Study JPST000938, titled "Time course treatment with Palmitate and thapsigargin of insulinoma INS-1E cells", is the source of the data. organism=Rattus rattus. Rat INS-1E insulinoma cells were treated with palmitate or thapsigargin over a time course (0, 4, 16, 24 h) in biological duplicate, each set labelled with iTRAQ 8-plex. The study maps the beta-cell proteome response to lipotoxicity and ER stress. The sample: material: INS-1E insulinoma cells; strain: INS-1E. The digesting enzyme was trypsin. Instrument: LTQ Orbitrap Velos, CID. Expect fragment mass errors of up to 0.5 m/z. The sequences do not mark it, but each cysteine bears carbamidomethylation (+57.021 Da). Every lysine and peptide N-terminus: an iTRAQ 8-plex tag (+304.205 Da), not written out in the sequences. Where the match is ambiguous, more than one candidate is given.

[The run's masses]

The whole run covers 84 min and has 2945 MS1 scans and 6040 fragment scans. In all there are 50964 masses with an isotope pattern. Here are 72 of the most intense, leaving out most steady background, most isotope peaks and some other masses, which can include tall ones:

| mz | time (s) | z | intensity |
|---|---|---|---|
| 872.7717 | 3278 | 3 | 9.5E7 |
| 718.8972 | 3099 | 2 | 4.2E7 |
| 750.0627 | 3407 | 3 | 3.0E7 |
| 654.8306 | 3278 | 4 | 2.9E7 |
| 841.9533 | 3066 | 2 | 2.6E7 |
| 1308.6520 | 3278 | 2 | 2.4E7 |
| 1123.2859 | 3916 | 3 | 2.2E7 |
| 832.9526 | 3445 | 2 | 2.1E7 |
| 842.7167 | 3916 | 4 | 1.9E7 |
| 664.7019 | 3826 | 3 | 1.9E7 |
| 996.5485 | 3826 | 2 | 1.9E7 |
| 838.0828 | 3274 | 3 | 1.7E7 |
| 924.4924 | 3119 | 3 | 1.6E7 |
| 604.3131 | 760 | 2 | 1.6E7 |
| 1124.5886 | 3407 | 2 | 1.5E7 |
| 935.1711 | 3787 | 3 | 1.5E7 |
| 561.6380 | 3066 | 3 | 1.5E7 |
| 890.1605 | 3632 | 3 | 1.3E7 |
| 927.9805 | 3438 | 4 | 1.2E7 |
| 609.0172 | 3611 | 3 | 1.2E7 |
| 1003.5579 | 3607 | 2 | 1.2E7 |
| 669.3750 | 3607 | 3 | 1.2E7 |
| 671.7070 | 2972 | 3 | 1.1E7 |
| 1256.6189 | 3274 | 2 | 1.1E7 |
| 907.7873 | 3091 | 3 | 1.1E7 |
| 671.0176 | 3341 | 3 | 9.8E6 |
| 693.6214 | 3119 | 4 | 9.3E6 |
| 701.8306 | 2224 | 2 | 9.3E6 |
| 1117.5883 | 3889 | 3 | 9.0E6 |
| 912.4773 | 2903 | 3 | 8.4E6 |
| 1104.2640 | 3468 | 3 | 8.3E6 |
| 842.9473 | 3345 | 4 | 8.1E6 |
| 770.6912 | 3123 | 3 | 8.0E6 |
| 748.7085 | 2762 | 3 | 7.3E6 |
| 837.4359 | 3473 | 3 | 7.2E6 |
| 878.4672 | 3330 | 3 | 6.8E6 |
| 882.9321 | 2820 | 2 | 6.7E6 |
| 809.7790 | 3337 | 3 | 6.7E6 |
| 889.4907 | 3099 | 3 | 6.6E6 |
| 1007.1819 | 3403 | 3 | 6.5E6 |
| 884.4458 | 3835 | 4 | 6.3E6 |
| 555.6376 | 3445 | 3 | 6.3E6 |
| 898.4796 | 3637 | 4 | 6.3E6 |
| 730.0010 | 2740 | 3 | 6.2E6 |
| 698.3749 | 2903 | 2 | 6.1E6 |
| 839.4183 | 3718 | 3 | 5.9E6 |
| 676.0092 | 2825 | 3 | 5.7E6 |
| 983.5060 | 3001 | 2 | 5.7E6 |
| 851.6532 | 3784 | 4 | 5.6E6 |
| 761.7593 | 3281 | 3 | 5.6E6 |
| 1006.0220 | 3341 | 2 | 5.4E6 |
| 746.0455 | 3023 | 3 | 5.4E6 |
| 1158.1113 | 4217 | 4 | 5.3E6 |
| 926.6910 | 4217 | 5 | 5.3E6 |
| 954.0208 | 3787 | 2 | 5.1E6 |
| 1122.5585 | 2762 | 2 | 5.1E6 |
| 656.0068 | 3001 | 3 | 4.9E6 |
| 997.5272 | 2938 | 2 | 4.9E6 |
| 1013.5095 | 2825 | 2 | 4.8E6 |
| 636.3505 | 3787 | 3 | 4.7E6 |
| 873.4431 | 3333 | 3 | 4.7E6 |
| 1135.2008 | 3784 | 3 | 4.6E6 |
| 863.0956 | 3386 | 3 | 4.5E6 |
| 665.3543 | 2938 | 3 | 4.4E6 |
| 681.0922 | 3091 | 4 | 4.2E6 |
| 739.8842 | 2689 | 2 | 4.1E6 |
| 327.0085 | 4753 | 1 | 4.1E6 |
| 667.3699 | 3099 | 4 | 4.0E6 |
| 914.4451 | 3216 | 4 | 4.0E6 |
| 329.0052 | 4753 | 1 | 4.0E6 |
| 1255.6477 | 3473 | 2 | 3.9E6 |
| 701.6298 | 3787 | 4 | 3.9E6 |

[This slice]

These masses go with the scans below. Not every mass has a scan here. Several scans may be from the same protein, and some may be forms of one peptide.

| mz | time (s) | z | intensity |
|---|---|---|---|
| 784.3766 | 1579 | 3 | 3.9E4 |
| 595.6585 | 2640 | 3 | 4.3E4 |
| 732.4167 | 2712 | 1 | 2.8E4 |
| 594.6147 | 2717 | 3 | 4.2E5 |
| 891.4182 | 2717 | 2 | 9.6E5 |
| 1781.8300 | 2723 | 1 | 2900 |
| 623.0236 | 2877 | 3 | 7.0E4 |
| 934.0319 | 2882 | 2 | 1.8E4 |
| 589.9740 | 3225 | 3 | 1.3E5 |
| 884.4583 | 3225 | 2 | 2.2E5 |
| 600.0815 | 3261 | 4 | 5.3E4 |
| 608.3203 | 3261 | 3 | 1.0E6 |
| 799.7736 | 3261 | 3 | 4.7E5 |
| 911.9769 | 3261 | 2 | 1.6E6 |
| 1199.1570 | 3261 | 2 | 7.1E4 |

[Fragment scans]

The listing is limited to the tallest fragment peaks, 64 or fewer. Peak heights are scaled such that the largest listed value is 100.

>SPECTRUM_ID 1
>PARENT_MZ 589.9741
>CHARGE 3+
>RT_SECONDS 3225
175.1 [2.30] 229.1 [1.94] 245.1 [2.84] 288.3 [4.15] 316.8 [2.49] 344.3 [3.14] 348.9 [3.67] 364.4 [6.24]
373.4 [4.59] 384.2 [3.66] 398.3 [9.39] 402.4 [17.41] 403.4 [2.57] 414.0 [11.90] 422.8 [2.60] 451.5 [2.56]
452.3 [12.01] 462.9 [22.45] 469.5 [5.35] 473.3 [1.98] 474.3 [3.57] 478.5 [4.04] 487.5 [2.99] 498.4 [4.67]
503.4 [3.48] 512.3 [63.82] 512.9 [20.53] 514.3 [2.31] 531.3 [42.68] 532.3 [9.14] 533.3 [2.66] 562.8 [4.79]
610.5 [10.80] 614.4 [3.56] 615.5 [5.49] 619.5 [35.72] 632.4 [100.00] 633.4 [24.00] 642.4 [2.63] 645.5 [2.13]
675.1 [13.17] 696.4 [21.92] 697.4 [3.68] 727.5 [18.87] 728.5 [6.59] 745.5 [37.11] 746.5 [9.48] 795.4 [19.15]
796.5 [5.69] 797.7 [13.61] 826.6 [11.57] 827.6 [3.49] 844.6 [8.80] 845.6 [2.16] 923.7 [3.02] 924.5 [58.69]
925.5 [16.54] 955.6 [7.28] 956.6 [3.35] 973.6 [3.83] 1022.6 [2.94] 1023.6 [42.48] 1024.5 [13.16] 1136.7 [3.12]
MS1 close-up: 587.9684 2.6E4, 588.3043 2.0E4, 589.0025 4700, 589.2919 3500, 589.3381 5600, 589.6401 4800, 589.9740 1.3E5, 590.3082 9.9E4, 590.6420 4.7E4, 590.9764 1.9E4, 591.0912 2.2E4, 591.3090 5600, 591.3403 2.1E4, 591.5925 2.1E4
Matches:
  M[+15.9949]DEVEVLTENLR (almost certain, 99%)
Source protein: Rabenosyn, RAB effector (Rbsn, D3ZL11, Rattus norvegicus)
Fragment ions: 175.1 -> y1, 288.3 -> y2, 316.8 -> y5++, 373.4 -> y6++, 398.3 -> b4++, 402.4 -> y3, 403.4 -> y3 13C, 414.0 -> y7-H2O++, 422.8 -> y7++, 452.3 -> b1, 462.9 -> b5++, 487.5 -> y8++, 503.4 -> b6-H2O++, 512.3 -> b6++, 514.3 -> y4-NH3, 531.3 -> y4, 532.3 -> y4 13C, 610.5 -> b8-H2O++, 614.4 -> y5-H2O, 615.5 -> y5-NH3, 619.5 -> b8++, 632.4 -> y5, 633.4 -> y5 13C, 675.1 -> b9-H2O++, 696.4 -> b3, 697.4 -> b3 13C, 727.5 -> y6-H2O, 728.5 -> y6-H2O 13C, 745.5 -> y6, 746.5 -> y6 13C, 795.4 -> b4, 796.5 -> b4 13C, 797.7 -> b11++, 844.6 -> y7, 845.6 -> y7 13C, 924.5 -> b5, 925.5 -> b5 13C, 955.6 -> y8-H2O, 973.6 -> y8, 1023.6 -> b6, 1024.5 -> b6 13C, 1136.7 -> b7

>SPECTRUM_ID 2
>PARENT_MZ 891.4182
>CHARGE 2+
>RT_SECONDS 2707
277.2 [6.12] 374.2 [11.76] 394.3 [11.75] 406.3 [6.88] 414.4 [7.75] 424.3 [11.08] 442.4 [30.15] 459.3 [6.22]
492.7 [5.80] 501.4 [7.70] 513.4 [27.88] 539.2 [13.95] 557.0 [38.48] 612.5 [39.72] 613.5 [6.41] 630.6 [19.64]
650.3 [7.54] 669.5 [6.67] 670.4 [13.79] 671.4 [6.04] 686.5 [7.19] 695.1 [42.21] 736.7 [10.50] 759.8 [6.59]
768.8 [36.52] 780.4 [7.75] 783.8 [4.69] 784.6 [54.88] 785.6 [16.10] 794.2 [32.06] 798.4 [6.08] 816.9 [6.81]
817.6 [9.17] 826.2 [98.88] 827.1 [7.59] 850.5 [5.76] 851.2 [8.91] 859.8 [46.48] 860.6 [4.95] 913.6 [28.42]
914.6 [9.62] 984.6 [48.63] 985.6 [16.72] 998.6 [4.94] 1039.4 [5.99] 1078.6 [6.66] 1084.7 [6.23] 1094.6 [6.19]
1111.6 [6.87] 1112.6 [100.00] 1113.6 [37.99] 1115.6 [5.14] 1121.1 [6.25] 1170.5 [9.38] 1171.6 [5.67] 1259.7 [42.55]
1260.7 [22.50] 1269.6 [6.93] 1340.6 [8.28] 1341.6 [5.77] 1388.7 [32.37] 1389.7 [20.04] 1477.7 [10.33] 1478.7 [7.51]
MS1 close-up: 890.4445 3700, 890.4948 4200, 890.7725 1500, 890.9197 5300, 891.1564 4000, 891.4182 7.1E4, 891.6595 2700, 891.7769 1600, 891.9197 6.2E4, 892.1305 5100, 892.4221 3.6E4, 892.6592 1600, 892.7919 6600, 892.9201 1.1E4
Matches:
  HAVGDEAQFEM[+15.9949]DI (almost certain, 99%)
Source protein: Eukaryotic translation initiation factor 4E binding protein 2 (Eif4ebp2, A0A0G2K113, Rattus norvegicus)
Fragment ions: 394.3 -> y3, 414.4 -> a1, 442.4 -> b1, 513.4 -> b2, 557.0 -> b8++, 612.5 -> b3, 613.5 -> b3 13C, 630.6 -> b9++, 669.5 -> b4, 670.4 -> y5, 671.4 -> y5 13C, 695.1 -> b10++, 768.8 -> b11++, 780.4 -> y6-H2O, 784.6 -> b5, 785.6 -> b5 13C, 798.4 -> y6, 826.2 -> b12++, 913.6 -> b6, 914.6 -> b6 13C, 984.6 -> b7, 985.6 -> b7 13C, 998.6 -> y8, 1084.7 -> a8, 1094.6 -> b8-H2O, 1112.6 -> b8, 1170.5 -> y10, 1171.6 -> y10 13C, 1259.7 -> b9, 1260.7 -> b9 13C, 1269.6 -> y11, 1340.6 -> y12, 1341.6 -> y12 13C, 1388.7 -> b10, 1389.7 -> b10 13C

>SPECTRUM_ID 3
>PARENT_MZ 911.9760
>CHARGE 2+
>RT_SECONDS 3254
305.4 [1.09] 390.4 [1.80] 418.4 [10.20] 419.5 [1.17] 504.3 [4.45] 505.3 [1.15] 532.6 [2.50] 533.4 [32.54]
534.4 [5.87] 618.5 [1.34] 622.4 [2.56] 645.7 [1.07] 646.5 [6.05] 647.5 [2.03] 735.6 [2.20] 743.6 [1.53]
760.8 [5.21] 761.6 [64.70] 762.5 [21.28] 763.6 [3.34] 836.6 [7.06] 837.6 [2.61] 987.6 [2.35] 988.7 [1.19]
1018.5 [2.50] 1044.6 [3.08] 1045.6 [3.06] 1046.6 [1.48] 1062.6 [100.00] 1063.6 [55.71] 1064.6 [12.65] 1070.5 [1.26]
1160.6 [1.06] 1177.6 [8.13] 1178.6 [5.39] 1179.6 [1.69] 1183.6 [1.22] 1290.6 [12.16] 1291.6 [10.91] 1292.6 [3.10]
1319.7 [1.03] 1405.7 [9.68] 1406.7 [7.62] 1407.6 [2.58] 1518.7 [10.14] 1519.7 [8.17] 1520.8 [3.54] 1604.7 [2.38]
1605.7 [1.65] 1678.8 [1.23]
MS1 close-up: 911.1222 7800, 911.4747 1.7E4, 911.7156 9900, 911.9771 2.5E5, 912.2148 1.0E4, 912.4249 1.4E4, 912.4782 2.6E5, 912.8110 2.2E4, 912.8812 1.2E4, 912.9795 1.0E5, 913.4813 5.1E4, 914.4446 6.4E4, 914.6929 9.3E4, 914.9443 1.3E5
Matches:
  LDIDPETITW[+31.9898]QR (highly likely, 90%)
Source protein: C-1-tetrahydrofolate synthase, cytoplasmic (Mthfd1, P27653, Rattus norvegicus)
Fragment ions: 390.4 -> a1, 418.4 -> b1, 419.5 -> b1 13C, 504.3 -> y3-NH3, 533.4 -> b2, 534.4 -> b2 13C, 618.5 -> a3, 622.4 -> y4, 646.5 -> b3, 647.5 -> b3 13C, 735.6 -> y5, 761.6 -> b4, 762.5 -> b4 13C, 836.6 -> y6, 837.6 -> y6 13C, 987.6 -> b6, 988.7 -> b6 13C, 1044.6 -> y8-H2O, 1062.6 -> y8, 1063.6 -> y8 13C, 1160.6 -> y9-NH3, 1177.6 -> y9, 1178.6 -> y9 13C, 1290.6 -> y10, 1291.6 -> y10 13C, 1405.7 -> y11, 1406.7 -> y11 13C

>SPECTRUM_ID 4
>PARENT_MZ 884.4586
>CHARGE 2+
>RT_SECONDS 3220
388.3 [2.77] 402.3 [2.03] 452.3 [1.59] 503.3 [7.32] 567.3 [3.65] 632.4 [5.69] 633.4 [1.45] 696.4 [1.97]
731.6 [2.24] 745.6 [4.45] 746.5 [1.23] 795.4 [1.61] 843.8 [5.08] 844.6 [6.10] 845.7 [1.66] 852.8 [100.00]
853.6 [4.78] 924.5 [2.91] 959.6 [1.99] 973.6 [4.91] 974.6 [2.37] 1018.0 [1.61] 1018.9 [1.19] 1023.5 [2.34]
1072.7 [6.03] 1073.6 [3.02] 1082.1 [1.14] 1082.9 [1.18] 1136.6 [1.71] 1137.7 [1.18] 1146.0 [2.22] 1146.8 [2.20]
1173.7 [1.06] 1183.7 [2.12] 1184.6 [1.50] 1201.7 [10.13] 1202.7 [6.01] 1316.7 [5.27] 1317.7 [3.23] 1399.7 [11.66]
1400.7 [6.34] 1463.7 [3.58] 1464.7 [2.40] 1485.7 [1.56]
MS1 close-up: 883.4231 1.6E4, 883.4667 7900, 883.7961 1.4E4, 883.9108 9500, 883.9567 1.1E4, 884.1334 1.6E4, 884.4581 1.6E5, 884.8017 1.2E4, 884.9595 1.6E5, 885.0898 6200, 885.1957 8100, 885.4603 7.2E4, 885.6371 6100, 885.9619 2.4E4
Same neutral mass as scan 1, in a different charge state and at about the same time. The peaks in common include that scan's b5, b6, b7, y3, y5, y6, y7 and y8.
Matches:
  M[+15.9949]DEVEVLTENLR (almost certain, 98%)
Source protein: Rabenosyn, RAB effector (Rbsn, D3ZL11, Rattus norvegicus)
Fragment ions: 402.3 -> y3, 452.3 -> b1, 567.3 -> b2, 632.4 -> y5, 633.4 -> y5 13C, 696.4 -> b3, 745.6 -> y6, 746.5 -> y6 13C, 795.4 -> b4, 844.6 -> y7, 845.7 -> y7 13C, 924.5 -> b5, 973.6 -> y8, 974.6 -> y8 13C, 1023.5 -> b6, 1072.7 -> y9, 1073.6 -> y9 13C, 1136.6 -> b7, 1137.7 -> b7 13C, 1183.7 -> y10-H2O, 1201.7 -> y10, 1202.7 -> y10 13C, 1316.7 -> y11, 1317.7 -> y11 13C, 1463.7 -> b10-NH3, 1464.7 -> b10-NH3 13C

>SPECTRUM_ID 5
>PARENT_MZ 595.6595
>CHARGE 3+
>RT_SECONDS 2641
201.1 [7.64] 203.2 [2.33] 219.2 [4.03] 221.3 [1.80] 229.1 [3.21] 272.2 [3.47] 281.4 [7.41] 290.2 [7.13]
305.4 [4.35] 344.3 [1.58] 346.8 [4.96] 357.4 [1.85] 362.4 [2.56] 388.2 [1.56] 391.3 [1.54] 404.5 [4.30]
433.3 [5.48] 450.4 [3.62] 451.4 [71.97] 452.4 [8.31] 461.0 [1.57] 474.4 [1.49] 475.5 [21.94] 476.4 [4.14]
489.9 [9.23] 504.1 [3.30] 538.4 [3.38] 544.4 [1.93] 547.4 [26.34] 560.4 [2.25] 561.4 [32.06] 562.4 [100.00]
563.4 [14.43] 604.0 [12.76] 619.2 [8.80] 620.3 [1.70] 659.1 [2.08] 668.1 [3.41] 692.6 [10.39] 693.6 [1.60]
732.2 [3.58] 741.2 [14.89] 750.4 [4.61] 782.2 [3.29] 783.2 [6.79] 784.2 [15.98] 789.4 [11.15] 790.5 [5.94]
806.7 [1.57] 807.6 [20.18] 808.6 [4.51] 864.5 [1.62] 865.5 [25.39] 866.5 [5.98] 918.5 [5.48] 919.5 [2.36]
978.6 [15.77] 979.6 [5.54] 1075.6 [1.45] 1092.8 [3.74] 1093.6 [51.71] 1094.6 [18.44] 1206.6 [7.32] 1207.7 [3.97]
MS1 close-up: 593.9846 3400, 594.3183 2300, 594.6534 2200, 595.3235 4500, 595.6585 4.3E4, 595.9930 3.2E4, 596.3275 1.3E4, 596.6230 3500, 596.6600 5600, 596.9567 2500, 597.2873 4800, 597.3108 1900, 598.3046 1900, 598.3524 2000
Matches:
  GLDCDIDIQK (almost certain, 99%)
Source protein: Tyrosine-protein phosphatase non-receptor type 6 (Ptpn6, P81718, Rattus norvegicus)
Fragment ions: 290.2 -> y2++, 346.8 -> y3++, 362.4 -> b1, 404.5 -> y4++, 451.4 -> y1, 452.4 -> y1 13C, 475.5 -> b2, 476.4 -> b2 13C, 489.9 -> b6++, 538.4 -> b7-H2O++, 547.4 -> b7++, 561.4 -> y2-H2O, 562.4 -> a3, 604.0 -> b8++, 659.1 -> b9-H2O++, 668.1 -> b9++, 692.6 -> y3, 693.6 -> y3 13C, 750.4 -> b4, 807.6 -> y4, 808.6 -> y4 13C, 865.5 -> b5, 866.5 -> b5 13C, 978.6 -> b6, 979.6 -> b6 13C, 1093.6 -> b7, 1094.6 -> b7 13C, 1206.6 -> b8, 1207.7 -> b8 13C

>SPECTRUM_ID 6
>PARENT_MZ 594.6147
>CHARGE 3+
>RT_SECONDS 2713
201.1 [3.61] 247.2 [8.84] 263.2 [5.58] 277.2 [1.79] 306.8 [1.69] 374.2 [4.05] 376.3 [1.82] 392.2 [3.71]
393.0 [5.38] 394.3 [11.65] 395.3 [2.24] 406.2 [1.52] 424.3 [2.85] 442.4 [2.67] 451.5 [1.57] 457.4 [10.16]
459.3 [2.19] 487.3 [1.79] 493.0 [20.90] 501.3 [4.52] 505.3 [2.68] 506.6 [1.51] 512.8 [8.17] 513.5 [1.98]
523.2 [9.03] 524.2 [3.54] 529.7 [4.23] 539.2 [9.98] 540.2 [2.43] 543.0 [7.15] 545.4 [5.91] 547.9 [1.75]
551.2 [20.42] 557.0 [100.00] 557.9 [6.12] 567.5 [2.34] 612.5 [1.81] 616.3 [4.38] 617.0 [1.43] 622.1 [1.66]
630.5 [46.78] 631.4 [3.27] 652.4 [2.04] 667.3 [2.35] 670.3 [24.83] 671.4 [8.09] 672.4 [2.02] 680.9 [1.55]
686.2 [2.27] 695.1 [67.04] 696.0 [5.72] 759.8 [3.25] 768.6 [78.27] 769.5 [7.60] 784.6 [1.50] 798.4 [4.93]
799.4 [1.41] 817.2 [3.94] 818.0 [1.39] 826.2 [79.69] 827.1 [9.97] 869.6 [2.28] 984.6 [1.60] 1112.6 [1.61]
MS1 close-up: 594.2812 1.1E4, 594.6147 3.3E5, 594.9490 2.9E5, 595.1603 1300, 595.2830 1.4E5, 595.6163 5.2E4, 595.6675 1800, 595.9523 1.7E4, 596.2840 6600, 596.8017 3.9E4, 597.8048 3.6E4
Same neutral mass as scan 2, in a different charge state and at about the same time. Shared peaks include scan 2's b8++, b9++, b10++, b11++, b12++, y3, y5 and y6.
Matches:
  HAVGDEAQFEM[+15.9949]DI (almost certain, 99%)
Source protein: Eukaryotic translation initiation factor 4E binding protein 2 (Eif4ebp2, A0A0G2K113, Rattus norvegicus)
Fragment ions: 247.2 -> y2, 394.3 -> y3, 395.3 -> y3 13C, 442.4 -> b1, 457.4 -> b6++, 493.0 -> b7++, 505.3 -> y4-H2O, 523.2 -> y4, 524.2 -> y4 13C, 557.0 -> b8++, 630.5 -> b9++, 670.3 -> y5, 671.4 -> y5 13C, 695.1 -> b10++, 768.6 -> b11++, 798.4 -> y6, 799.4 -> y6 13C, 826.2 -> b12++, 869.6 -> y7, 984.6 -> b7, 1112.6 -> b8

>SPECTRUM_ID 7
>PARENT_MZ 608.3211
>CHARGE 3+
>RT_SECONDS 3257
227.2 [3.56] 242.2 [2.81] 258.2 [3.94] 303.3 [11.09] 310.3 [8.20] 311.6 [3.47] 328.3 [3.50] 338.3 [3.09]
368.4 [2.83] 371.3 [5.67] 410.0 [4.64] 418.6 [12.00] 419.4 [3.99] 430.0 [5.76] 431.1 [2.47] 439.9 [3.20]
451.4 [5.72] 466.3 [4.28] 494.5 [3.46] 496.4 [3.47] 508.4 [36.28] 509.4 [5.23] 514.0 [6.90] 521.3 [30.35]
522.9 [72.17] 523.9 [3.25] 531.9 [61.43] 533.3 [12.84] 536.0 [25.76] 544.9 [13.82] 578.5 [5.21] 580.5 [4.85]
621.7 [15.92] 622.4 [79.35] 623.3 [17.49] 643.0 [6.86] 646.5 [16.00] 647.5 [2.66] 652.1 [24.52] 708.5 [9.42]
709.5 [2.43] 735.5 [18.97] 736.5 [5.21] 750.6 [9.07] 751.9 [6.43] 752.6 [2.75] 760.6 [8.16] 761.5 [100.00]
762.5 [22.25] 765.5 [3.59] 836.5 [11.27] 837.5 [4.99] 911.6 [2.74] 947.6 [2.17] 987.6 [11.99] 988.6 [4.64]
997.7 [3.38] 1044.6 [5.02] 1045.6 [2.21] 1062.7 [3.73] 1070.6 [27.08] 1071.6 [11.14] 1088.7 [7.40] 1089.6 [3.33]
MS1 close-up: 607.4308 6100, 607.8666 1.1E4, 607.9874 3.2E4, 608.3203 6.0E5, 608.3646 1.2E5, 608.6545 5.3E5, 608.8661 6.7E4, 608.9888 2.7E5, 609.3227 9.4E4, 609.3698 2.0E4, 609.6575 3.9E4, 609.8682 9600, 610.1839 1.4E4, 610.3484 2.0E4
Same neutral mass as scan 3, at another charge and at about the same time. Shared peaks include scan 3's b2, b3, b4, b6, y4, y5, y6 and y8.
Matches:
  LDIDPETITW[+31.9898]QR (highly likely, 90%)
Source protein: C-1-tetrahydrofolate synthase, cytoplasmic (Mthfd1, P27653, Rattus norvegicus)
Fragment ions: 303.3 -> y2, 368.4 -> y5++, 418.6 -> y6++ or b1, 494.5 -> b6++, 521.3 -> y3, 522.9 -> y8-H2O++, 531.9 -> y8++, 533.3 -> b2, 536.0 -> b7-H2O++, 544.9 -> b7++, 622.4 -> y4, 623.3 -> y4 13C, 646.5 -> b3, 647.5 -> b3 13C, 652.1 -> b9++, 735.5 -> y5, 736.5 -> y5 13C, 761.5 -> b4, 762.5 -> b4 13C, 836.5 -> y6, 837.5 -> y6 13C, 947.6 -> y7-H2O, 987.6 -> b6, 988.6 -> b6 13C, 1044.6 -> y8-H2O, 1062.7 -> y8, 1070.6 -> b7-H2O, 1071.6 -> b7-H2O 13C, 1088.7 -> b7, 1089.6 -> b7 13C

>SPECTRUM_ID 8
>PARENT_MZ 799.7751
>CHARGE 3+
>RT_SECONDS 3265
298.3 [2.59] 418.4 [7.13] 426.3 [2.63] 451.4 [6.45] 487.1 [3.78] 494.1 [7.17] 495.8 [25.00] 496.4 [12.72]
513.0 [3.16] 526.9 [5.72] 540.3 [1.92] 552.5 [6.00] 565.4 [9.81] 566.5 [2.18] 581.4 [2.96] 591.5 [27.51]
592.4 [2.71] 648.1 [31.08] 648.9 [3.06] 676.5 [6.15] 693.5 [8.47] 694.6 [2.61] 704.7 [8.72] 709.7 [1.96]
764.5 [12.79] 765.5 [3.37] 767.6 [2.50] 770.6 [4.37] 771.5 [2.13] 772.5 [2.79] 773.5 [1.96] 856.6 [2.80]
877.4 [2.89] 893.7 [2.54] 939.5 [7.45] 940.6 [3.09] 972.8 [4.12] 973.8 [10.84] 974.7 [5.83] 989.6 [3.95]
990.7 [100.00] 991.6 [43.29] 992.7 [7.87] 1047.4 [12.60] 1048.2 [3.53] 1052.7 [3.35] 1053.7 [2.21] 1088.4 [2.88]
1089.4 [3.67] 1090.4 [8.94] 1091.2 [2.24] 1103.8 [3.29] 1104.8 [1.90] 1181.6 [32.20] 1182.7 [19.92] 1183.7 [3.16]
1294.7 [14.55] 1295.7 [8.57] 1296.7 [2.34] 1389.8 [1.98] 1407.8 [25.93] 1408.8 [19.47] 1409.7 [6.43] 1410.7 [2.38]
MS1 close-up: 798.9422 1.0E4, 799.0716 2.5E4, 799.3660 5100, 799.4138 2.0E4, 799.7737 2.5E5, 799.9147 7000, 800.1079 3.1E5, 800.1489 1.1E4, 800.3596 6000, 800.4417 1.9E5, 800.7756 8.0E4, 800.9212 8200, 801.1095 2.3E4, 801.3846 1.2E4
Matches:
  IYGADDIELLPEAQNK (almost certain, 99%)
Source protein: C-1-tetrahydrofolate synthase, cytoplasmic (Mthfd1, P27653, Rattus norvegicus)
Fragment ions: 418.4 -> b1, 451.4 -> y1, 495.8 -> y6++, 552.5 -> y7++, 565.4 -> y2, 566.5 -> y2 13C, 581.4 -> b2, 591.5 -> b8++, 648.1 -> b9++, 676.5 -> y3-NH3, 693.5 -> y3, 694.6 -> y3 13C, 704.7 -> b10++, 764.5 -> y4, 765.5 -> y4 13C, 893.7 -> y5, 939.5 -> b6, 940.6 -> b6 13C, 990.7 -> y6 or y15++, 1052.7 -> b7, 1053.7 -> b7 13C, 1103.8 -> y7, 1104.8 -> y7 13C, 1181.6 -> b8, 1182.7 -> b8 13C, 1294.7 -> b9, 1295.7 -> b9 13C, 1389.8 -> b10-H2O, 1407.8 -> b10, 1408.8 -> b10 13C

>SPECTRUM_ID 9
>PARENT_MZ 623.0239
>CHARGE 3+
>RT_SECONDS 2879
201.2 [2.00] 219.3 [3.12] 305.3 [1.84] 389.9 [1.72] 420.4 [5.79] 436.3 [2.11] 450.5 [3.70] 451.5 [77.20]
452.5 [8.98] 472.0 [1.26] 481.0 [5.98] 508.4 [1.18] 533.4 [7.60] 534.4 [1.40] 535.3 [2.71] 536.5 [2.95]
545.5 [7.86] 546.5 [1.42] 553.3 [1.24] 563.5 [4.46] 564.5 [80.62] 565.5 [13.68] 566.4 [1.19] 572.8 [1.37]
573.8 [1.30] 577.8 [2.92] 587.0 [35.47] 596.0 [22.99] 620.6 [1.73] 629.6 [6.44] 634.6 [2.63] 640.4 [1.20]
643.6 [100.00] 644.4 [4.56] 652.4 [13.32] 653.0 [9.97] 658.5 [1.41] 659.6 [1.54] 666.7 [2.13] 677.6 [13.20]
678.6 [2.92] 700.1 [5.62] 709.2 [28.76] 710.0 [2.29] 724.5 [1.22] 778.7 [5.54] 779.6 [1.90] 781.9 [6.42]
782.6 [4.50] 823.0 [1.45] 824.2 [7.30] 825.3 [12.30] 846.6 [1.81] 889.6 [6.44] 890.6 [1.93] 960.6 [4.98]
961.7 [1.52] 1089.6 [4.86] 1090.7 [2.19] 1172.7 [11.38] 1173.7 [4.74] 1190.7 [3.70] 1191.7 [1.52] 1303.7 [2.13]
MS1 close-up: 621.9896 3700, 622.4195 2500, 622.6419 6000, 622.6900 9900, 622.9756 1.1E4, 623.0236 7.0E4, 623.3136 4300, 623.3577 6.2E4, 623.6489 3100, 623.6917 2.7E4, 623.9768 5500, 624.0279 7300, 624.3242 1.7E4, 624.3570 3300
Matches:
  DLSGPDAETLLK (almost certain, 99%)
Source protein: Tyrosine-protein phosphatase non-receptor type 6 (Ptpn6, P81718, Rattus norvegicus)
Fragment ions: 420.4 -> b1, 451.5 -> y1, 452.5 -> y1 13C, 533.4 -> b2, 534.4 -> b2 13C, 536.5 -> b8-H2O++, 545.5 -> b8++, 564.5 -> y2, 565.5 -> y2 13C, 587.0 -> b9-H2O++ or y8-H2O++, 596.0 -> y8++ or b9++, 643.6 -> b10-H2O++, 652.4 -> b10++, 677.6 -> y3, 678.6 -> y3 13C, 700.1 -> b11-H2O++, 709.2 -> b11++, 778.7 -> y4, 779.6 -> y4 13C, 889.6 -> b6, 890.6 -> b6 13C, 960.6 -> b7, 961.7 -> b7 13C, 1089.6 -> b8, 1090.7 -> b8 13C, 1172.7 -> b9-H2O, 1173.7 -> b9-H2O 13C, 1303.7 -> b10

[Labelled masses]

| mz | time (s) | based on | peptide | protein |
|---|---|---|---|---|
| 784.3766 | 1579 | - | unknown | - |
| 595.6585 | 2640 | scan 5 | GLDCDIDIQK | Ptpn6 |
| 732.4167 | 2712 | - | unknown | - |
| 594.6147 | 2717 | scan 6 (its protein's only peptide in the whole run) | HAVGDEAQFEM[+15.9949]DI | Eif4ebp2 (rests on one peptide) |
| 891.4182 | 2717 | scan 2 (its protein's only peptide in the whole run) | HAVGDEAQFEM[+15.9949]DI | Eif4ebp2 (rests on one peptide) |
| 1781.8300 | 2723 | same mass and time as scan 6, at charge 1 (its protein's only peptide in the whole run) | HAVGDEAQFEM[+15.9949]DI | Eif4ebp2 (rests on one peptide) |
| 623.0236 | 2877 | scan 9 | DLSGPDAETLLK | Ptpn6 |
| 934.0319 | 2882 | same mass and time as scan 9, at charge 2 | DLSGPDAETLLK | Ptpn6 |
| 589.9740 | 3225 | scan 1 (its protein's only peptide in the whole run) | M[+15.9949]DEVEVLTENLR | Rbsn (rests on one peptide) |
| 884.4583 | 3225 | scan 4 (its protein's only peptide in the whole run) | M[+15.9949]DEVEVLTENLR | Rbsn (rests on one peptide) |
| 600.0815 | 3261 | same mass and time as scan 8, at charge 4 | IYGADDIELLPEAQNK | Mthfd1 |
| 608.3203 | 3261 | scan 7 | LDIDPETITW[+31.9898]QR | Mthfd1 |
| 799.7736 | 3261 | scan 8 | IYGADDIELLPEAQNK | Mthfd1 |
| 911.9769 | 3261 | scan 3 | LDIDPETITW[+31.9898]QR | Mthfd1 |
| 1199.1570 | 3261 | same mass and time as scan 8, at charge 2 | IYGADDIELLPEAQNK | Mthfd1 |

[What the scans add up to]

- Scans 3, 7 and 8: 2 peptides of C-1-tetrahydrofolate synthase, cytoplasmic (Mthfd1, P27653, Rattus norvegicus). These scans cover residues 521-532 and 833-848 of its 935 residues.
- Scans 5 and 9: 2 peptides of Tyrosine-protein phosphatase non-receptor type 6 (Ptpn6, P81718, Rattus norvegicus). These scans cover residues 10-21 and 479-488 of its 613 residues.